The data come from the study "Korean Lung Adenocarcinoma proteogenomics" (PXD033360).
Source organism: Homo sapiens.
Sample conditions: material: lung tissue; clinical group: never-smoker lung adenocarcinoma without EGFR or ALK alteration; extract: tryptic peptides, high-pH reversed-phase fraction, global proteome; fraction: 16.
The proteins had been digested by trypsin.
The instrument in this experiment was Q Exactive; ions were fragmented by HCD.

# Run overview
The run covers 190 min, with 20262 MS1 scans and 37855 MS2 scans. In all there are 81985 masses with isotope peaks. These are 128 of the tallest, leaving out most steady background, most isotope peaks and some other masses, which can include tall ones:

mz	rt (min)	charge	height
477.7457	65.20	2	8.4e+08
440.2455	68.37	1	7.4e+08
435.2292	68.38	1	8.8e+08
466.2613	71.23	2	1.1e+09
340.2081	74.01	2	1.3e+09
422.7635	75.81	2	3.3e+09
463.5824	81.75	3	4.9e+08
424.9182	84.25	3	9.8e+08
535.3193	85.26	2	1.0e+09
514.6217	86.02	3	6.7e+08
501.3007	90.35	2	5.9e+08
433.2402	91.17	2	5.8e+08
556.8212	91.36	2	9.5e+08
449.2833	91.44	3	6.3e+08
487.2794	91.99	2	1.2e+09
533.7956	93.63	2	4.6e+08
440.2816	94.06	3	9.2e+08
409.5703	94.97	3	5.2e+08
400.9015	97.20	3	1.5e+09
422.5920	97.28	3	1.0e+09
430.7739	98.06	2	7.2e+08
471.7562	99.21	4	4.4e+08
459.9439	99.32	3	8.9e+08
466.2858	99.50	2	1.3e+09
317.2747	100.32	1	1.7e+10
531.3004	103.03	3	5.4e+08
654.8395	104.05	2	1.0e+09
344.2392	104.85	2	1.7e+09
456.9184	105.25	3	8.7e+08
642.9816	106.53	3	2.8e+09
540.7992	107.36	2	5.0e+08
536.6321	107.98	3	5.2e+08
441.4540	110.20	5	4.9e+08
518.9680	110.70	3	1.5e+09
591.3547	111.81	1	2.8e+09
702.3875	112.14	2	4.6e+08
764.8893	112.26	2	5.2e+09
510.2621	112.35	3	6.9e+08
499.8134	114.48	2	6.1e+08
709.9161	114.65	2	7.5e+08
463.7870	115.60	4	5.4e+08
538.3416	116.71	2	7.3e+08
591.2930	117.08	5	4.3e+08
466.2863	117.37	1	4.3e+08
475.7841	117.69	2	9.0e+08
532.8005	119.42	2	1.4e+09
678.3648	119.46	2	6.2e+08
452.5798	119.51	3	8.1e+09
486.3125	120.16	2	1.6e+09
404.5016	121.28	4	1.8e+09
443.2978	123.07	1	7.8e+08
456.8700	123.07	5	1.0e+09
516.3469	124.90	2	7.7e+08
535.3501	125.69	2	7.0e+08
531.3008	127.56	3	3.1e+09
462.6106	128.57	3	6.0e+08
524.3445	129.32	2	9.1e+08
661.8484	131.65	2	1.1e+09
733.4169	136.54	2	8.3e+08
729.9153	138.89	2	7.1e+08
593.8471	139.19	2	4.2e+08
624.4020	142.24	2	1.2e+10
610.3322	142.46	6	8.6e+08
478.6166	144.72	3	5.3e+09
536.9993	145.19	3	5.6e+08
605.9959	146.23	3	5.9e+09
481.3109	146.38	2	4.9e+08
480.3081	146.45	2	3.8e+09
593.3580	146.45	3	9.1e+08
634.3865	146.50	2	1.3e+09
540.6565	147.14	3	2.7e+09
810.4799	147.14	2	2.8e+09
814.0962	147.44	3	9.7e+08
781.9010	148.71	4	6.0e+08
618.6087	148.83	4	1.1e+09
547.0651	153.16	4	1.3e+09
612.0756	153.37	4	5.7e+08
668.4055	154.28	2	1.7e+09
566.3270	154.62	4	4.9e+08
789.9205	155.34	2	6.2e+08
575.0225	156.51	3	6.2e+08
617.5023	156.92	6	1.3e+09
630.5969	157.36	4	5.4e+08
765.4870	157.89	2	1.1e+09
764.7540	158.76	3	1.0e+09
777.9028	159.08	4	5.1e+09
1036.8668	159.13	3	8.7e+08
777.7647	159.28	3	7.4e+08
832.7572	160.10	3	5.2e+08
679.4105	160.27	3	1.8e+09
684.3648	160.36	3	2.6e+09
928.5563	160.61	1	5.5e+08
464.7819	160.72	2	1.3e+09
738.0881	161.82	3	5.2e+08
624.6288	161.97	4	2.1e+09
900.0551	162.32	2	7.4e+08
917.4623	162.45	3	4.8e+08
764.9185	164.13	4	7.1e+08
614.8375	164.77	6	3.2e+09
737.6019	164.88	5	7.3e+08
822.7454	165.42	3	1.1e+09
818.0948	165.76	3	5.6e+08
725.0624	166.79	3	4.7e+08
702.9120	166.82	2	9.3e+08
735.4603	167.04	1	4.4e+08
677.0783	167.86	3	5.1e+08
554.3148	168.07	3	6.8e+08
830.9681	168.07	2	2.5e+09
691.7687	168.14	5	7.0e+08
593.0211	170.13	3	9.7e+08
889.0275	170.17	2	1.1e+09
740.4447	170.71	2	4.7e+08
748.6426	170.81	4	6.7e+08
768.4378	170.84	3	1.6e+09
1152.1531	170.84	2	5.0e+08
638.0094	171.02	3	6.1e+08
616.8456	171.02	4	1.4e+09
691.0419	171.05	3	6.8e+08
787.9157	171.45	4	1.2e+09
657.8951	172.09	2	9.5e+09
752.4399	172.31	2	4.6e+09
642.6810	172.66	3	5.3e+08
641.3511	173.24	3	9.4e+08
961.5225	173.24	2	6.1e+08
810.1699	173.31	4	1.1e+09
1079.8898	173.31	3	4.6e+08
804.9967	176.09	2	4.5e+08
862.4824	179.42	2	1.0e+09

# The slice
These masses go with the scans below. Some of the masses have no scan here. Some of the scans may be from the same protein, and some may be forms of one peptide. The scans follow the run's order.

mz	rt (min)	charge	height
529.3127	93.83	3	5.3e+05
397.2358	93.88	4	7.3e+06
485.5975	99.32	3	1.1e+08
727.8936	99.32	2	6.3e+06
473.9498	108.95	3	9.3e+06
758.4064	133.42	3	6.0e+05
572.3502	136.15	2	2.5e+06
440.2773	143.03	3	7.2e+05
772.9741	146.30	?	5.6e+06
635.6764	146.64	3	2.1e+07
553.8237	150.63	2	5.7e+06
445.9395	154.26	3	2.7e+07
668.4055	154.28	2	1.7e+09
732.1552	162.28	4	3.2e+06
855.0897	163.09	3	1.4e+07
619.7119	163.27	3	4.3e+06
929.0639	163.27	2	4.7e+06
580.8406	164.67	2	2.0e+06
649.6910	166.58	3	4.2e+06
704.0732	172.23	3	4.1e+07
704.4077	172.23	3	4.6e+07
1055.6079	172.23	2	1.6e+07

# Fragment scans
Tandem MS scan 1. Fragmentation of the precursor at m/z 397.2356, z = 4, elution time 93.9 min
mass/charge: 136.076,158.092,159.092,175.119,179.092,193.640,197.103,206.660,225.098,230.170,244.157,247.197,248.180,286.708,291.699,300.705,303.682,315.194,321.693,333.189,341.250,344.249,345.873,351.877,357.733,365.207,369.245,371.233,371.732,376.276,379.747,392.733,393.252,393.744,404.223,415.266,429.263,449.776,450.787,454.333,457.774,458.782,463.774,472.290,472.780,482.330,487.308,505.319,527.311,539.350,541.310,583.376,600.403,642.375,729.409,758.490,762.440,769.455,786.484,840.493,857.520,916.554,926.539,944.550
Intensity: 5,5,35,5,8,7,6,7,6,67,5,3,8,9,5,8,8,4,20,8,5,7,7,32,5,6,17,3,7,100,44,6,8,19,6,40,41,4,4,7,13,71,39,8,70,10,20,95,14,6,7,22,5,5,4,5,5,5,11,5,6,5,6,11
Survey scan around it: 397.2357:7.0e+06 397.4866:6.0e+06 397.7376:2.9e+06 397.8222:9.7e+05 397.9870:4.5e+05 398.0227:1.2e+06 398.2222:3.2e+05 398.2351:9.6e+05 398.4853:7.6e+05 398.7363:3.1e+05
Best match: [+229.1629]-RLTWASHEK[+229.1629]
Reliability: 0.99
Fragment matches: [(159.092, "imm(W)"), (193.640, "b1^2+"), (197.103, "int(SH-CO)"), (225.098, "int(SH)"), (230.170, "cleaved tag"), (244.157, "y2-H2O^2+"), (291.699, "b3-H2O^2+"), (300.705, "b3^2+"), (321.693, "y3^2+"), (365.207, "y4^2+"), (376.276, "y1"), (392.733, "parent-H2O^4+"), (393.744, "b4^2+"), (404.223, "b8^3+"), (429.263, "b5^2+"), (463.774, "b6-H2O^2+"), (472.780, "b6^2+"), (482.330, "b2-NH3"), (487.308, "y2-H2O"), (505.319, "y2"), (541.310, "b7^2+"), (583.376, "b3-NH3"), (600.403, "b3"), (642.375, "y3"), (729.409, "y4"), (758.490, "a4"), (769.455, "b4-NH3"), (786.484, "b4"), (840.493, "b5-NH3"), (857.520, "b5"), (916.554, "a6"), (926.539, "b6-H2O"), (944.550, "b6")]

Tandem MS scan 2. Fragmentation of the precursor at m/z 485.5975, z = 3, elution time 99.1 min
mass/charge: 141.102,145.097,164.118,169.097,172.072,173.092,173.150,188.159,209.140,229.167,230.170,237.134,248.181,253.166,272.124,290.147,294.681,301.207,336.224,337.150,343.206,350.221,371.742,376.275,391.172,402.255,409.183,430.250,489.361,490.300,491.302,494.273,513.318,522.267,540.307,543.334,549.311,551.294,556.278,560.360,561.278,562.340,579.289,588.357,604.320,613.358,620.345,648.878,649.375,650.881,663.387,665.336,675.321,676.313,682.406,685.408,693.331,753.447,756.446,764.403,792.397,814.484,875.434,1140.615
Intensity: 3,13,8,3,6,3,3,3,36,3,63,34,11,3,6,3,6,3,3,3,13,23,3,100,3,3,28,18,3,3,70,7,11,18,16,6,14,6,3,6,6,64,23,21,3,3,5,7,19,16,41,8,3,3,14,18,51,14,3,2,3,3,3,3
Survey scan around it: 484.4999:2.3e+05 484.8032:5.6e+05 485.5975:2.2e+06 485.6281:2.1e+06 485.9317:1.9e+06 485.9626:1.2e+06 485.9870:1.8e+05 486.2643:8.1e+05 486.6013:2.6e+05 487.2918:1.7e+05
Best match: HVGDLGNVTADK[+229.1629]
Reliability: 0.99
Fragment matches: [(145.097, "int(TA-CO)"), (172.072, "int(GN)"), (173.092, "int(TA)"), (209.140, "a2"), (230.170, "cleaved tag"), (237.134, "b2"), (272.124, "int(VGD)"), (290.147, "b6^2+"), (376.275, "y1"), (391.172, "b4-H2O"), (409.183, "b4"), (491.302, "y2"), (494.273, "a5"), (522.267, "b5"), (551.294, "a6"), (561.278, "b6-H2O"), (562.340, "y3"), (579.289, "b6"), (663.387, "y4"), (665.336, "a7"), (675.321, "b7-H2O"), (693.331, "b7"), (764.403, "a8"), (792.397, "b8"), (875.434, "b9-H2O")]

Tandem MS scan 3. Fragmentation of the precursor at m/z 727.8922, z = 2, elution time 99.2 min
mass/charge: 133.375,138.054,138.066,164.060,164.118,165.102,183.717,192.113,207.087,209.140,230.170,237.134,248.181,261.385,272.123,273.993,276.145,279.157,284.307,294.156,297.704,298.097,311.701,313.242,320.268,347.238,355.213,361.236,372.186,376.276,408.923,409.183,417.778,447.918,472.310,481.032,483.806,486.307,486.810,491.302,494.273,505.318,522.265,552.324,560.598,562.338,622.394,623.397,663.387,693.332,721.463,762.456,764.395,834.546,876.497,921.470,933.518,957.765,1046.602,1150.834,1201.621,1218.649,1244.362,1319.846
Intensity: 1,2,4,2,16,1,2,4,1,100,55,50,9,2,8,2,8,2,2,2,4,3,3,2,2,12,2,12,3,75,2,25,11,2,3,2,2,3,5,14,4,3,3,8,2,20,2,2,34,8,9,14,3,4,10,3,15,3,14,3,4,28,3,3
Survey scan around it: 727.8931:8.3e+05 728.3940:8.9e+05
The same neutral mass as scan 2, at another charge and at about the same time. The peaks in common include that scan's b2, b4, b5, b7, y1, y2, y3 and y4.
Best match: HVGDLGNVTADK[+229.1629]
Reliability: 0.99
Fragment matches: [(209.140, "a2"), (230.170, "cleaved tag"), (237.134, "b2"), (272.123, "int(VGD)"), (276.145, "b3-H2O"), (294.156, "b3"), (372.186, "int(GNVT)"), (376.276, "y1"), (409.183, "b4"), (491.302, "y2"), (494.273, "a5"), (522.265, "b5"), (562.338, "y3"), (663.387, "y4"), (693.332, "b7"), (762.456, "y5"), (876.497, "y6"), (933.518, "y7"), (1046.602, "y8"), (1201.621, "y10-NH3"), (1218.649, "y10")]

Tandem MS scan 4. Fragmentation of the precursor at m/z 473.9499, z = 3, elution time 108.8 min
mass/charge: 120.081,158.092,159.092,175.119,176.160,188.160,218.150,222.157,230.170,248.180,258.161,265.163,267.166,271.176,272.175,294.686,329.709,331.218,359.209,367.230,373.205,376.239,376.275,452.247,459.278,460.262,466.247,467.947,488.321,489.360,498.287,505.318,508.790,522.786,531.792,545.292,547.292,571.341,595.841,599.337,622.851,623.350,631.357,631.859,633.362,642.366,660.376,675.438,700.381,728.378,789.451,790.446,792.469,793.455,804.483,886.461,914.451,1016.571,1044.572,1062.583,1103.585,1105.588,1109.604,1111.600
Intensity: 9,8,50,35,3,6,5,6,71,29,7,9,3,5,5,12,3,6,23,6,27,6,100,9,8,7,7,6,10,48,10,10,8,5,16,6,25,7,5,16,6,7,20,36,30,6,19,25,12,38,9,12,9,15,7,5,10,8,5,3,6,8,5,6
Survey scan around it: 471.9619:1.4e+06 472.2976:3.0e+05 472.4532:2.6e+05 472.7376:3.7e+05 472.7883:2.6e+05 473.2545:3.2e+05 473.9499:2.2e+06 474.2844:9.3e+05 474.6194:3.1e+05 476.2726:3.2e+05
Best match: [+229.1629]-WVTEWLK[+229.1629]
Reliability: 0.98
Fragment matches: [(159.092, "imm(W)"), (230.170, "cleaved tag"), (329.709, "y3-NH3^2+"), (376.275, "y1"), (467.947, "parent-H2O^3+"), (489.360, "y2"), (675.438, "y3"), (804.483, "y4"), (1016.571, "a6"), (1044.572, "b6")]

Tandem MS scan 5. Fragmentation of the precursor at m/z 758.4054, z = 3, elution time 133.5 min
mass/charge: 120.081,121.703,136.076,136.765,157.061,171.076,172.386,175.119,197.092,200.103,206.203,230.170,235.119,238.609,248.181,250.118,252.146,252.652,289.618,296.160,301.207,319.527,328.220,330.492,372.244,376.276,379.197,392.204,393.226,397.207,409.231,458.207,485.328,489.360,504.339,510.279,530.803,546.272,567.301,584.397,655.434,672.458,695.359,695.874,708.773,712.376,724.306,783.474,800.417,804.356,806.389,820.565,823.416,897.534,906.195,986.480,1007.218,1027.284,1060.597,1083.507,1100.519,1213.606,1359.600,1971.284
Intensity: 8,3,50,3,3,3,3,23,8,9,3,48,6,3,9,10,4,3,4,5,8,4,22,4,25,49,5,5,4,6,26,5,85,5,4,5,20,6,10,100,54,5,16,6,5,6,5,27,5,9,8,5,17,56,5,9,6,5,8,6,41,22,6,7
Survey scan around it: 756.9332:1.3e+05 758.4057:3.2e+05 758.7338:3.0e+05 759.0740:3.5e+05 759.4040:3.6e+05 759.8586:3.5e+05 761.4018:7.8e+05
Best match: [+229.1629]-AALVAQNYINYQQGTPHR
Reliability: 0.99
Fragment matches: [(136.076, "imm(Y)"), (175.119, "y1"), (200.103, "int(AQ)"), (230.170, "cleaved tag"), (235.119, "int(PH)"), (301.207, "b1"), (372.244, "b2"), (392.204, "y3-NH3"), (409.231, "y3"), (485.328, "b3"), (510.279, "y4"), (567.301, "y5"), (584.397, "b4"), (655.434, "b5"), (695.359, "y6"), (806.389, "y7-NH3"), (823.416, "y7"), (897.534, "b7"), (986.480, "y8"), (1060.597, "b8"), (1100.519, "y9"), (1213.606, "y10")]

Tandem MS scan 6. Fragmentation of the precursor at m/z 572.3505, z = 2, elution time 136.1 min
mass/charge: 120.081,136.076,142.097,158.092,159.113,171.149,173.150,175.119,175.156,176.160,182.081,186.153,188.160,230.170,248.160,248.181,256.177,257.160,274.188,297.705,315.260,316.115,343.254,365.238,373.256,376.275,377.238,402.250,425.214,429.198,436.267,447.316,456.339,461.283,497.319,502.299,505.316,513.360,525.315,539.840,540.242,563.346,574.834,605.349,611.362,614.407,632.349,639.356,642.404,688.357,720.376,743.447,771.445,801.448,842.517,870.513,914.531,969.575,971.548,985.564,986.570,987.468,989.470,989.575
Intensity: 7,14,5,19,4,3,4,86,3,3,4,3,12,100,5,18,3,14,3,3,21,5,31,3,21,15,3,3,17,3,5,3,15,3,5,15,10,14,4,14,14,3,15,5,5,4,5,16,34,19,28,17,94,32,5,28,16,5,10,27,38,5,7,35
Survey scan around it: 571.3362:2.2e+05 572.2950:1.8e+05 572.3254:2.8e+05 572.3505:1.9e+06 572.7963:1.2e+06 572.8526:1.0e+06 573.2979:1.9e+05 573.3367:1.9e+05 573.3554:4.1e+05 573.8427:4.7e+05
Best match: [+229.1629]-LLGEEVVR
Reliability: 0.99
Fragment matches: [(158.092, "y1-NH3"), (175.119, "y1"), (230.170, "cleaved tag"), (256.177, "y2-H2O"), (257.160, "y2-NH3"), (274.188, "y2"), (315.260, "a1"), (316.115, "int(GEE)"), (343.254, "b1"), (373.256, "y3"), (429.198, "int(LGEE)"), (456.339, "b2"), (502.299, "y4"), (513.360, "b3"), (563.346, "parent-H2O^2+"), (614.407, "a4"), (642.404, "b4"), (688.357, "y6"), (743.447, "a5"), (771.445, "b5"), (801.448, "y7"), (842.517, "a6"), (870.513, "b6"), (969.575, "b7")]

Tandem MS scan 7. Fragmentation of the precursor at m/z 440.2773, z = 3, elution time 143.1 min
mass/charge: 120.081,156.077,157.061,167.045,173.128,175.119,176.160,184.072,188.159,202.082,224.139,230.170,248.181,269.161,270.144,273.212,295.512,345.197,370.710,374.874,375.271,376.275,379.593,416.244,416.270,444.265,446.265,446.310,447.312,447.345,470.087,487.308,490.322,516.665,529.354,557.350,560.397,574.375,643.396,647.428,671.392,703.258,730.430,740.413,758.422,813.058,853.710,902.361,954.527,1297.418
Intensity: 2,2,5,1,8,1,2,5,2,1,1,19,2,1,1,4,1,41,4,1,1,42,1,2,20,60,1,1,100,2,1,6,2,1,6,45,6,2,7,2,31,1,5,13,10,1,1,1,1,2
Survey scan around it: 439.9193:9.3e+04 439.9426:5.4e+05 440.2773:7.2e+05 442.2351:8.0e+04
Best match: [+229.1629]-DVLNSLAK[+229.1629] isolated at M+1
Reliability: 0.99
Fragment matches: [(184.072, "int(NS-H2O)"), (202.082, "int(NS)"), (230.170, "cleaved tag"), (345.197, "b1"), (376.275, "y1"), (416.270, "a2"), (444.265, "b2"), (447.312, "y2"), (529.354, "a3"), (557.350, "b3"), (560.397, "y3"), (643.396, "a4"), (647.428, "y4"), (671.392, "b4"), (730.430, "a5"), (740.413, "b5-H2O"), (758.422, "b5")]

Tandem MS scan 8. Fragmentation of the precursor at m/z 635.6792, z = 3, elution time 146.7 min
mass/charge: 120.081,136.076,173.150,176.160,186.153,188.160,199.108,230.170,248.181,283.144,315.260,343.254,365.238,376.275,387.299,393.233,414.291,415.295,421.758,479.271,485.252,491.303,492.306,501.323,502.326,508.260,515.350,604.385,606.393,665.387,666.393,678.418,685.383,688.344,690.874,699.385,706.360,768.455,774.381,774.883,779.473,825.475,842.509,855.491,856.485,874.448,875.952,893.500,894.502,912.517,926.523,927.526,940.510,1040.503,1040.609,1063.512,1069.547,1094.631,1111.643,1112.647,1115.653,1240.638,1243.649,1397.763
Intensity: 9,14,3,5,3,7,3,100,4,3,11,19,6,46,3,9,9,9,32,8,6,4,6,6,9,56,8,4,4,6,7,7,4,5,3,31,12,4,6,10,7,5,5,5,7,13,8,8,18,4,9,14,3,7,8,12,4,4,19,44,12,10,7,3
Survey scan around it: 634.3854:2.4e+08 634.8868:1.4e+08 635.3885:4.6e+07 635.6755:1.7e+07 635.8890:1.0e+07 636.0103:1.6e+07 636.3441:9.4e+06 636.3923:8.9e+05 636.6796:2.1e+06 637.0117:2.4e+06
Best match: [+229.1629]-YDPTIEDFYRK[+229.1629]
Reliability: 0.99
Fragment matches: [(120.081, "imm(F)"), (136.076, "imm(Y)"), (230.170, "cleaved tag"), (365.238, "a1"), (376.275, "y1"), (393.233, "b1"), (421.758, "y4^2+"), (479.271, "y5^2+"), (508.260, "b2"), (515.350, "y2-NH3"), (678.418, "y3-NH3"), (688.344, "b4-H2O"), (690.874, "y9-NH3^2+"), (699.385, "y9^2+"), (706.360, "b4"), (825.475, "y4-NH3"), (842.509, "y4"), (940.510, "y5-NH3"), (1063.512, "b7"), (1069.547, "y6-NH3"), (1397.763, "y9")]

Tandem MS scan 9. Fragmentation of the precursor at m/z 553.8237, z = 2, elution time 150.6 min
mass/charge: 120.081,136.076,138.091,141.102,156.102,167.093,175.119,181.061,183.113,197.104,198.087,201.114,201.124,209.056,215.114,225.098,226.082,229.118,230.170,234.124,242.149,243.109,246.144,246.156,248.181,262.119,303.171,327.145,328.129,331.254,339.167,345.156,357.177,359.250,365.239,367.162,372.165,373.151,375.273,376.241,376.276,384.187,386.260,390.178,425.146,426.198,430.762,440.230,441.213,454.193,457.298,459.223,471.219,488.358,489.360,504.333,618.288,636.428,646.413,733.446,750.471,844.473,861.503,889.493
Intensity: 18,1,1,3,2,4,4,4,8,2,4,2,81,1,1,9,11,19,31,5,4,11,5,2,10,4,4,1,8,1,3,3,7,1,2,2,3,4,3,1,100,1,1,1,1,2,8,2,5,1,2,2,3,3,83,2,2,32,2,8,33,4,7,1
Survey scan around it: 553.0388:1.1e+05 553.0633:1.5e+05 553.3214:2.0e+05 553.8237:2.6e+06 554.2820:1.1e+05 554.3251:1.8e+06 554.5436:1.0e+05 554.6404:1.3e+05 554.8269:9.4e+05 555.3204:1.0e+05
Best match: DLQNFLK[+229.1629]
Reliability: 0.95
Fragment matches: [(120.081, "imm(F)"), (201.124, "a2"), (215.114, "int(QN-CO)"), (229.118, "b2"), (230.170, "cleaved tag"), (234.124, "int(NF-CO)"), (242.149, "int(LQ)"), (243.109, "int(QN)"), (262.119, "int(NF)"), (339.167, "b3-H2O"), (357.177, "b3"), (359.250, "y1-NH3"), (376.276, "y1"), (390.178, "int(QNF)"), (454.193, "b4-NH3"), (471.219, "b4"), (489.360, "y2"), (618.288, "b5"), (636.428, "y3"), (733.446, "y4-NH3"), (750.471, "y4"), (861.503, "y5-NH3")]

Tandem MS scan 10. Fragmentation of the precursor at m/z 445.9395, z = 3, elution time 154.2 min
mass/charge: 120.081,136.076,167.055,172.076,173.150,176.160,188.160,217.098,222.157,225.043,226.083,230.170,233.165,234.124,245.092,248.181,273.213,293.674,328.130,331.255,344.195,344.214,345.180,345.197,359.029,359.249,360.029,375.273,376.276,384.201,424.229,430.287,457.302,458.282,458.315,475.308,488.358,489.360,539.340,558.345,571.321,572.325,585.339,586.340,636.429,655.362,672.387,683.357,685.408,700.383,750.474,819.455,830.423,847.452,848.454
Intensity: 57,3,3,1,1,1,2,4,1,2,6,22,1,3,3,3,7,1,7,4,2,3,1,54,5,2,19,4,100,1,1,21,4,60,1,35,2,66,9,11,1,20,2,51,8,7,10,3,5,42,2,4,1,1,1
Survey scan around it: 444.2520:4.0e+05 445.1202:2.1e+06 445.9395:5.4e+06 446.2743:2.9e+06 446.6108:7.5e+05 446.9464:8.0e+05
Compared with scan 9, the neutral mass is about 229.16 Da heavier. Recurring here: scan 9's y1, y2, y3 and y4. Moved by the same mass: scan 9's b2 to 458.282, b3 to 586.340, b4 to 700.383, b5 to 847.452.
Best match: [+229.1629]-DLQNFLK[+229.1629]
Reliability: 0.98
Fragment matches: [(120.081, "imm(F)"), (230.170, "cleaved tag"), (345.197, "b1"), (359.249, "y1-NH3"), (376.276, "y1"), (430.287, "a2"), (458.282, "b2"), (489.360, "y2"), (558.345, "a3"), (586.340, "b3"), (636.429, "y3"), (672.387, "a4"), (683.357, "b4-NH3"), (700.383, "b4"), (750.474, "y4"), (819.455, "a5"), (830.423, "b5-NH3"), (847.452, "b5")]

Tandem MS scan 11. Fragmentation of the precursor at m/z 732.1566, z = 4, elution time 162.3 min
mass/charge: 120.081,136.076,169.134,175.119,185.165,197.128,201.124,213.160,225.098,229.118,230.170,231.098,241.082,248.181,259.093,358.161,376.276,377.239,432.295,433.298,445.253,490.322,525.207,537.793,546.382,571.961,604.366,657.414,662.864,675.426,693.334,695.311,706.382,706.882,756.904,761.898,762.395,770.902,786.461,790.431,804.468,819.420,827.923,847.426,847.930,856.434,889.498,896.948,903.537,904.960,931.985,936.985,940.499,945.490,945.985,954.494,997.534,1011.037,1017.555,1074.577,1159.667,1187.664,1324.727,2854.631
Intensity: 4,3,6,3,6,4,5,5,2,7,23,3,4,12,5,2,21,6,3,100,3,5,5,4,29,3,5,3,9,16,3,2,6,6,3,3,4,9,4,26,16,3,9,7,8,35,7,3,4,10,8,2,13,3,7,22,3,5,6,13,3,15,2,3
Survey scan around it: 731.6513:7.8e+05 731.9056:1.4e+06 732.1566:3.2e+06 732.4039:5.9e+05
Best match: [+229.1629]-FLNADVQGIHSENGPVLVEELGK[+229.1629] isolated at M+2
Reliability: 0.99
Fragment matches: [(120.081, "imm(F)"), (169.134, "int(PV-CO)"), (185.165, "int(VL-CO)"), (197.128, "int(PV)"), (201.124, "int(VE-CO)"), (213.160, "int(VL)"), (225.098, "int(HS)"), (229.118, "int(VE)"), (230.170, "cleaved tag"), (231.098, "int(EE-CO)"), (241.082, "int(EE-H2O)"), (259.093, "int(EE)"), (358.161, "int(VEE)"), (376.276, "y1"), (377.239, "b1"), (433.298, "y2"), (490.322, "b2"), (546.382, "y3"), (604.366, "b3"), (657.414, "y4-H2O"), (662.864, "b10^2+"), (675.426, "y4"), (706.382, "b11^2+"), (706.882, "b11^2+ M+1"), (761.898, "b12-H2O^2+"), (762.395, "b12-NH3^2+"), (770.902, "b12^2+"), (786.461, "y5-H2O"), (790.431, "b5"), (804.468, "y5"), (827.923, "b13^2+"), (847.426, "b14-H2O^2+"), (847.930, "b14-H2O^2+ M+1"), (856.434, "b14^2+"), (889.498, "b6"), (903.537, "y6"), (904.960, "b15^2+"), (945.490, "b16-H2O^2+"), (945.985, "b16-NH3^2+"), (954.494, "b16^2+"), (1011.037, "b17^2+"), (1017.555, "b7"), (1074.577, "b8"), (1159.667, "a9"), (1187.664, "b9"), (1324.727, "b10")]

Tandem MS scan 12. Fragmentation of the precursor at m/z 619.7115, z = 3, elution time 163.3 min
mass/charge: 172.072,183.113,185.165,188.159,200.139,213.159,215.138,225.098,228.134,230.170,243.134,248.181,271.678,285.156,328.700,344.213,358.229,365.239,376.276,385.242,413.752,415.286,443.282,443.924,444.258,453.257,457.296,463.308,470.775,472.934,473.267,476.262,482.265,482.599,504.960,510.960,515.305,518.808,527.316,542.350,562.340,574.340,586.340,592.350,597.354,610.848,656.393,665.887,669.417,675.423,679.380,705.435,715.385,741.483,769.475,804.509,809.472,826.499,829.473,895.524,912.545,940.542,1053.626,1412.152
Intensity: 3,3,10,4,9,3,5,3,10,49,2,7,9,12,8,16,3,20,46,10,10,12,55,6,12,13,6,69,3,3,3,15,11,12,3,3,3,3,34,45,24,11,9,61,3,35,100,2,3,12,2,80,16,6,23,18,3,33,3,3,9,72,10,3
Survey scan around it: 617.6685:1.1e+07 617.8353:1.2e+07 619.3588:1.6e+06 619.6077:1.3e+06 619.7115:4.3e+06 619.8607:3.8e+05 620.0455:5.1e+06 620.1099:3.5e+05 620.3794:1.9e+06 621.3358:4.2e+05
Best match: [+229.1629]-NVVNLGNLVIESK[+229.1629]
Reliability: 0.99
Fragment matches: [(172.072, "int(GN)"), (185.165, "int(LV-CO)"), (200.139, "int(NL-CO)"), (213.159, "int(LV)"), (215.138, "int(IE-CO)"), (228.134, "int(NL)"), (230.170, "cleaved tag"), (243.134, "int(IE)"), (285.156, "int(NLG)"), (344.213, "b1"), (376.276, "y1"), (415.286, "a2"), (443.282, "b2"), (463.308, "y2"), (542.350, "b3"), (574.340, "y3-H2O"), (592.350, "y3"), (656.393, "b4"), (705.435, "y4"), (741.483, "a5"), (769.475, "b5"), (804.509, "y5"), (809.472, "b6-NH3"), (826.499, "b6"), (912.545, "a7"), (940.542, "b7"), (1053.626, "b8")]

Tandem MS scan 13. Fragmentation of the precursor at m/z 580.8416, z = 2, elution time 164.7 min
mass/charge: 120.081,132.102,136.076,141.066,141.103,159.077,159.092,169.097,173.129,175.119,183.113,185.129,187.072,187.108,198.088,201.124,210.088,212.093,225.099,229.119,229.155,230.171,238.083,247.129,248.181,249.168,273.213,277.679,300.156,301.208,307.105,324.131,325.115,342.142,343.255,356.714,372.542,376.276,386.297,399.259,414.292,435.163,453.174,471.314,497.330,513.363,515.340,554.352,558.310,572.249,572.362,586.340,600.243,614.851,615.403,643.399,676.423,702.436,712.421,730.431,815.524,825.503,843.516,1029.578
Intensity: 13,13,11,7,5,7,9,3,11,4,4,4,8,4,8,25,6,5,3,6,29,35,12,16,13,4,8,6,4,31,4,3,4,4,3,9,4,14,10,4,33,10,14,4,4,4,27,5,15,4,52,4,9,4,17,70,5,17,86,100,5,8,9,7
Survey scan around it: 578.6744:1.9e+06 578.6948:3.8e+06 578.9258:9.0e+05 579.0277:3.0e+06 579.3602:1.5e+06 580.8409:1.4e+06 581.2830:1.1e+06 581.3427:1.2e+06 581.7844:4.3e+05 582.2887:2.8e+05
Best match: [+229.1629]-AITGASLADI
Reliability: 0.99
Fragment matches: [(132.102, "y1"), (141.066, "int(TG-H2O)"), (159.077, "int(TG)"), (173.129, "int(SL-CO)"), (183.113, "int(SL-H2O)"), (185.129, "int(LA)"), (187.072, "int(AD)"), (201.124, "int(SL)"), (229.119, "y2-H2O"), (230.171, "cleaved tag"), (247.129, "y2"), (273.213, "a1"), (300.156, "y3-H2O"), (301.208, "b1"), (386.297, "a2"), (414.292, "b2"), (497.330, "b3-H2O"), (515.340, "b3"), (554.352, "b4-H2O"), (572.362, "b4"), (615.403, "a5"), (643.399, "b5"), (702.436, "a6"), (712.421, "b6-H2O"), (730.431, "b6"), (815.524, "a7"), (825.503, "b7-H2O"), (843.516, "b7"), (1029.578, "b9")]

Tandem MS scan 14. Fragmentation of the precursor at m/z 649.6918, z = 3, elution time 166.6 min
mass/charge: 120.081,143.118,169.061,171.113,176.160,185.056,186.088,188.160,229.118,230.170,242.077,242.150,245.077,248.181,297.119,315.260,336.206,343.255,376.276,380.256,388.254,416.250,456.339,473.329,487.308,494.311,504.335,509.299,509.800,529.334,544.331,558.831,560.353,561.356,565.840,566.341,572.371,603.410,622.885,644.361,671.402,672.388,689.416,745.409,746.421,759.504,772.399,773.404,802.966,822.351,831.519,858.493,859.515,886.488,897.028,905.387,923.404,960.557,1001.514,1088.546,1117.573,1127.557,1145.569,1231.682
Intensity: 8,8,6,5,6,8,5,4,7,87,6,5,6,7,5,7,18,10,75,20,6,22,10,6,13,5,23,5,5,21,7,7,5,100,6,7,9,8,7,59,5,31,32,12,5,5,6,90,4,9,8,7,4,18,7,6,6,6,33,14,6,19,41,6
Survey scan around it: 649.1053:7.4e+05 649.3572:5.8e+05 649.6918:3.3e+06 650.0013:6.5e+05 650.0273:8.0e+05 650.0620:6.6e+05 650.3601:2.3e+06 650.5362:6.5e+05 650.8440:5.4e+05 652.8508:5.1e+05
Best match: [+229.1629]-WLDELDSGLQGQK[+229.1629]
Reliability: 0.99
Fragment matches: [(143.118, "int(GL-CO)"), (171.113, "int(GL)"), (186.088, "int(QG)"), (229.118, "int(LD)"), (230.170, "cleaved tag"), (242.150, "int(LQ)"), (245.077, "int(DE)"), (376.276, "y1"), (388.254, "a1"), (416.250, "b1"), (487.308, "y2-NH3"), (504.335, "y2"), (529.334, "b2"), (544.331, "y3-NH3"), (561.356, "y3"), (644.361, "b3"), (671.402, "y4-H2O"), (672.388, "y4-NH3"), (689.416, "y4"), (745.409, "a4"), (773.404, "b4"), (858.493, "a5"), (859.515, "y6"), (886.488, "b5"), (1001.514, "b6"), (1088.546, "b7"), (1117.573, "a8"), (1127.557, "b8-H2O"), (1145.569, "b8")]

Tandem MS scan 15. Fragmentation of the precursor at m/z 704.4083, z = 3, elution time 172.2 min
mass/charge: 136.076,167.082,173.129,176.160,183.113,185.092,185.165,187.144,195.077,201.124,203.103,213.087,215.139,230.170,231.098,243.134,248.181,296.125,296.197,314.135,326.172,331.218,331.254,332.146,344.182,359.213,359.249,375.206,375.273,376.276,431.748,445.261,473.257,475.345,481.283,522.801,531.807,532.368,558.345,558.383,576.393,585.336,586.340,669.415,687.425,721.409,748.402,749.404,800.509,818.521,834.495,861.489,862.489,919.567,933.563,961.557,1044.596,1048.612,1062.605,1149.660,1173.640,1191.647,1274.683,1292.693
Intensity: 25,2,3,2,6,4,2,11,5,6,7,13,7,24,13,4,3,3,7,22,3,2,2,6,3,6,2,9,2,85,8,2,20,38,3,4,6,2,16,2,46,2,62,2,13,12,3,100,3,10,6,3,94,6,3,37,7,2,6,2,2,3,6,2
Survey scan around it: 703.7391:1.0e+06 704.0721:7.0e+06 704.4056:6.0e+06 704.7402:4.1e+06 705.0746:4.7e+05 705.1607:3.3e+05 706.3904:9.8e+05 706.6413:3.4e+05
Best match: [+229.1629]-ENLYLVTETLETVK[+229.1629] isolated at M+1
Reliability: 0.99
Fragment matches: [(136.076, "imm(Y)"), (173.129, "int(VT-CO)"), (183.113, "int(VT-H2O)"), (187.144, "int(TL-CO)"), (201.124, "int(VT)"), (203.103, "int(TE-CO)"), (213.087, "int(TE-H2O)"), (215.139, "int(TL)"), (230.170, "cleaved tag"), (231.098, "int(TE)"), (243.134, "int(LE)"), (314.135, "int(TET-H2O)"), (326.172, "int(ETL-H2O)"), (331.218, "a1"), (332.146, "int(TET)"), (344.182, "int(ETL)"), (359.213, "b1"), (359.249, "y1-NH3"), (376.276, "y1"), (445.261, "a2"), (473.257, "b2"), (475.345, "y2"), (558.345, "a3"), (558.383, "y3-H2O"), (576.393, "y3"), (586.340, "b3"), (687.425, "y4-H2O"), (721.409, "a4"), (749.404, "b4"), (800.509, "y5-H2O"), (818.521, "y5"), (834.495, "a5"), (862.489, "b5"), (919.567, "y6"), (933.563, "a6"), (961.557, "b6"), (1044.596, "b7-H2O"), (1048.612, "y7"), (1062.605, "b7"), (1149.660, "y8"), (1173.640, "b8-H2O"), (1191.647, "b8"), (1274.683, "b9-H2O"), (1292.693, "b9")]

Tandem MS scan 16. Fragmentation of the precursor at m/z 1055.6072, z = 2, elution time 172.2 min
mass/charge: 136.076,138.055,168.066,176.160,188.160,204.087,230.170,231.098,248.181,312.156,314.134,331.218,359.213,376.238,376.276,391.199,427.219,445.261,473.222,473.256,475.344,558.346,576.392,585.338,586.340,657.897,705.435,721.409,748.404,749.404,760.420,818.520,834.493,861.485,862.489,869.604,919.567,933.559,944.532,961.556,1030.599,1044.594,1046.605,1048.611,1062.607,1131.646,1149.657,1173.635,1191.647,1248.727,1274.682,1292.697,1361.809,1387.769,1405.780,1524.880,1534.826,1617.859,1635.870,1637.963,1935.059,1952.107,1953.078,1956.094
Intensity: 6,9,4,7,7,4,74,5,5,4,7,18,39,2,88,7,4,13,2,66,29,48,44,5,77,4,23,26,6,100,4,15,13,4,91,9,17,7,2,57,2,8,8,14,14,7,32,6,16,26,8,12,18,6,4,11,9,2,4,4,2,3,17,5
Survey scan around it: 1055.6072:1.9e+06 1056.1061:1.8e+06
Best match: [+229.1629]-ENLYLVTETLETVK[+229.1629]
Reliability: 0.99
Fragment matches: [(136.076, "imm(Y)"), (230.170, "cleaved tag"), (231.098, "int(TE)"), (331.218, "a1"), (359.213, "b1"), (376.276, "y1"), (391.199, "int(NLY)"), (445.261, "a2"), (473.222, "int(ETLE)"), (473.256, "b2"), (475.344, "y2"), (558.346, "a3"), (576.392, "y3"), (586.340, "b3"), (705.435, "y4"), (721.409, "a4"), (749.404, "b4"), (818.520, "y5"), (834.493, "a5"), (862.489, "b5"), (919.567, "y6"), (933.559, "a6"), (944.532, "b6-NH3"), (961.556, "b6"), (1030.599, "y7-H2O"), (1044.594, "b7-H2O"), (1046.605, "parent-H2O^2+"), (1048.611, "y7"), (1062.607, "b7"), (1131.646, "y8-H2O"), (1149.657, "y8"), (1173.635, "b8-H2O"), (1191.647, "b8"), (1248.727, "y9"), (1274.682, "b9-H2O"), (1292.697, "b9"), (1361.809, "y10"), (1387.769, "b10-H2O"), (1405.780, "b10"), (1524.880, "y11"), (1534.826, "b11"), (1617.859, "b12-H2O"), (1635.870, "b12"), (1637.963, "y12")]

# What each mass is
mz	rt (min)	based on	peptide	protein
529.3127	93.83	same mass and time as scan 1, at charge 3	[+229.1629]-RLTWASHEK[+229.1629]	S100A9
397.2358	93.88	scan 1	[+229.1629]-RLTWASHEK[+229.1629]	S100A9
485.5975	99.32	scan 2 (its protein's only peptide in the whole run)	HVGDLGNVTADK[+229.1629]	SOD1 (rests on one peptide)
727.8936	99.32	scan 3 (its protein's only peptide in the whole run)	HVGDLGNVTADK[+229.1629]	SOD1 (rests on one peptide)
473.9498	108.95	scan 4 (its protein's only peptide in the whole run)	[+229.1629]-WVTEWLK[+229.1629]	FLRT2 (rests on one peptide)
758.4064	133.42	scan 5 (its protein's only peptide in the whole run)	[+229.1629]-AALVAQNYINYQQGTPHR	LXN (rests on one peptide)
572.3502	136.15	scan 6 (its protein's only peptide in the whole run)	[+229.1629]-LLGEEVVR	TELO2 (rests on one peptide)
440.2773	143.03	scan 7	[+229.1629]-DVLNSLAK[+229.1629] isolated at M+1	GSDMB
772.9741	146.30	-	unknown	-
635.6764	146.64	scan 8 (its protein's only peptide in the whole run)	[+229.1629]-YDPTIEDFYRK[+229.1629]	RAP2B (or a close relative) (rests on one peptide)
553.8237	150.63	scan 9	DLQNFLK[+229.1629]	S100A9
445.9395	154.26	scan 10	[+229.1629]-DLQNFLK[+229.1629]	S100A9
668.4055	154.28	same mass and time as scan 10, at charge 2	[+229.1629]-DLQNFLK[+229.1629]	S100A9
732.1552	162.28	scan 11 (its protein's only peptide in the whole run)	[+229.1629]-FLNADVQGIHSENGPVLVEELGK[+229.1629] isolated at M+2	OTUD4 (rests on one peptide)
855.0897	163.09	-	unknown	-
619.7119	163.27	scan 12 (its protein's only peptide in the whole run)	[+229.1629]-NVVNLGNLVIESK[+229.1629]	TRIM33 (rests on one peptide)
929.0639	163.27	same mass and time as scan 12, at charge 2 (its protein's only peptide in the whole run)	[+229.1629]-NVVNLGNLVIESK[+229.1629]	TRIM33 (rests on one peptide)
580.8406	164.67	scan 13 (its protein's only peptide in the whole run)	[+229.1629]-AITGASLADI	RPL24 (rests on one peptide)
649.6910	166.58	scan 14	[+229.1629]-WLDELDSGLQGQK[+229.1629]	GSDMB
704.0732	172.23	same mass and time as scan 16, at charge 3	[+229.1629]-ENLYLVTETLETVK[+229.1629]	GSDMB
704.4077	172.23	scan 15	[+229.1629]-ENLYLVTETLETVK[+229.1629] isolated at M+1	GSDMB
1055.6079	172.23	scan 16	[+229.1629]-ENLYLVTETLETVK[+229.1629]	GSDMB

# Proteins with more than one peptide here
- Scans 1, 9 and 10: 2 peptides of Protein S100-A9 (S100A9, P06702). These scans cover residues 44-50 and 85-93 of its 114 residues.
- Scans 7, 14, 15 and 16: 3 peptides of Gasdermin-B (GSDMB, Q8TAX9). These scans cover residues 69-81, 153-166 and 275-282 of its 416 residues.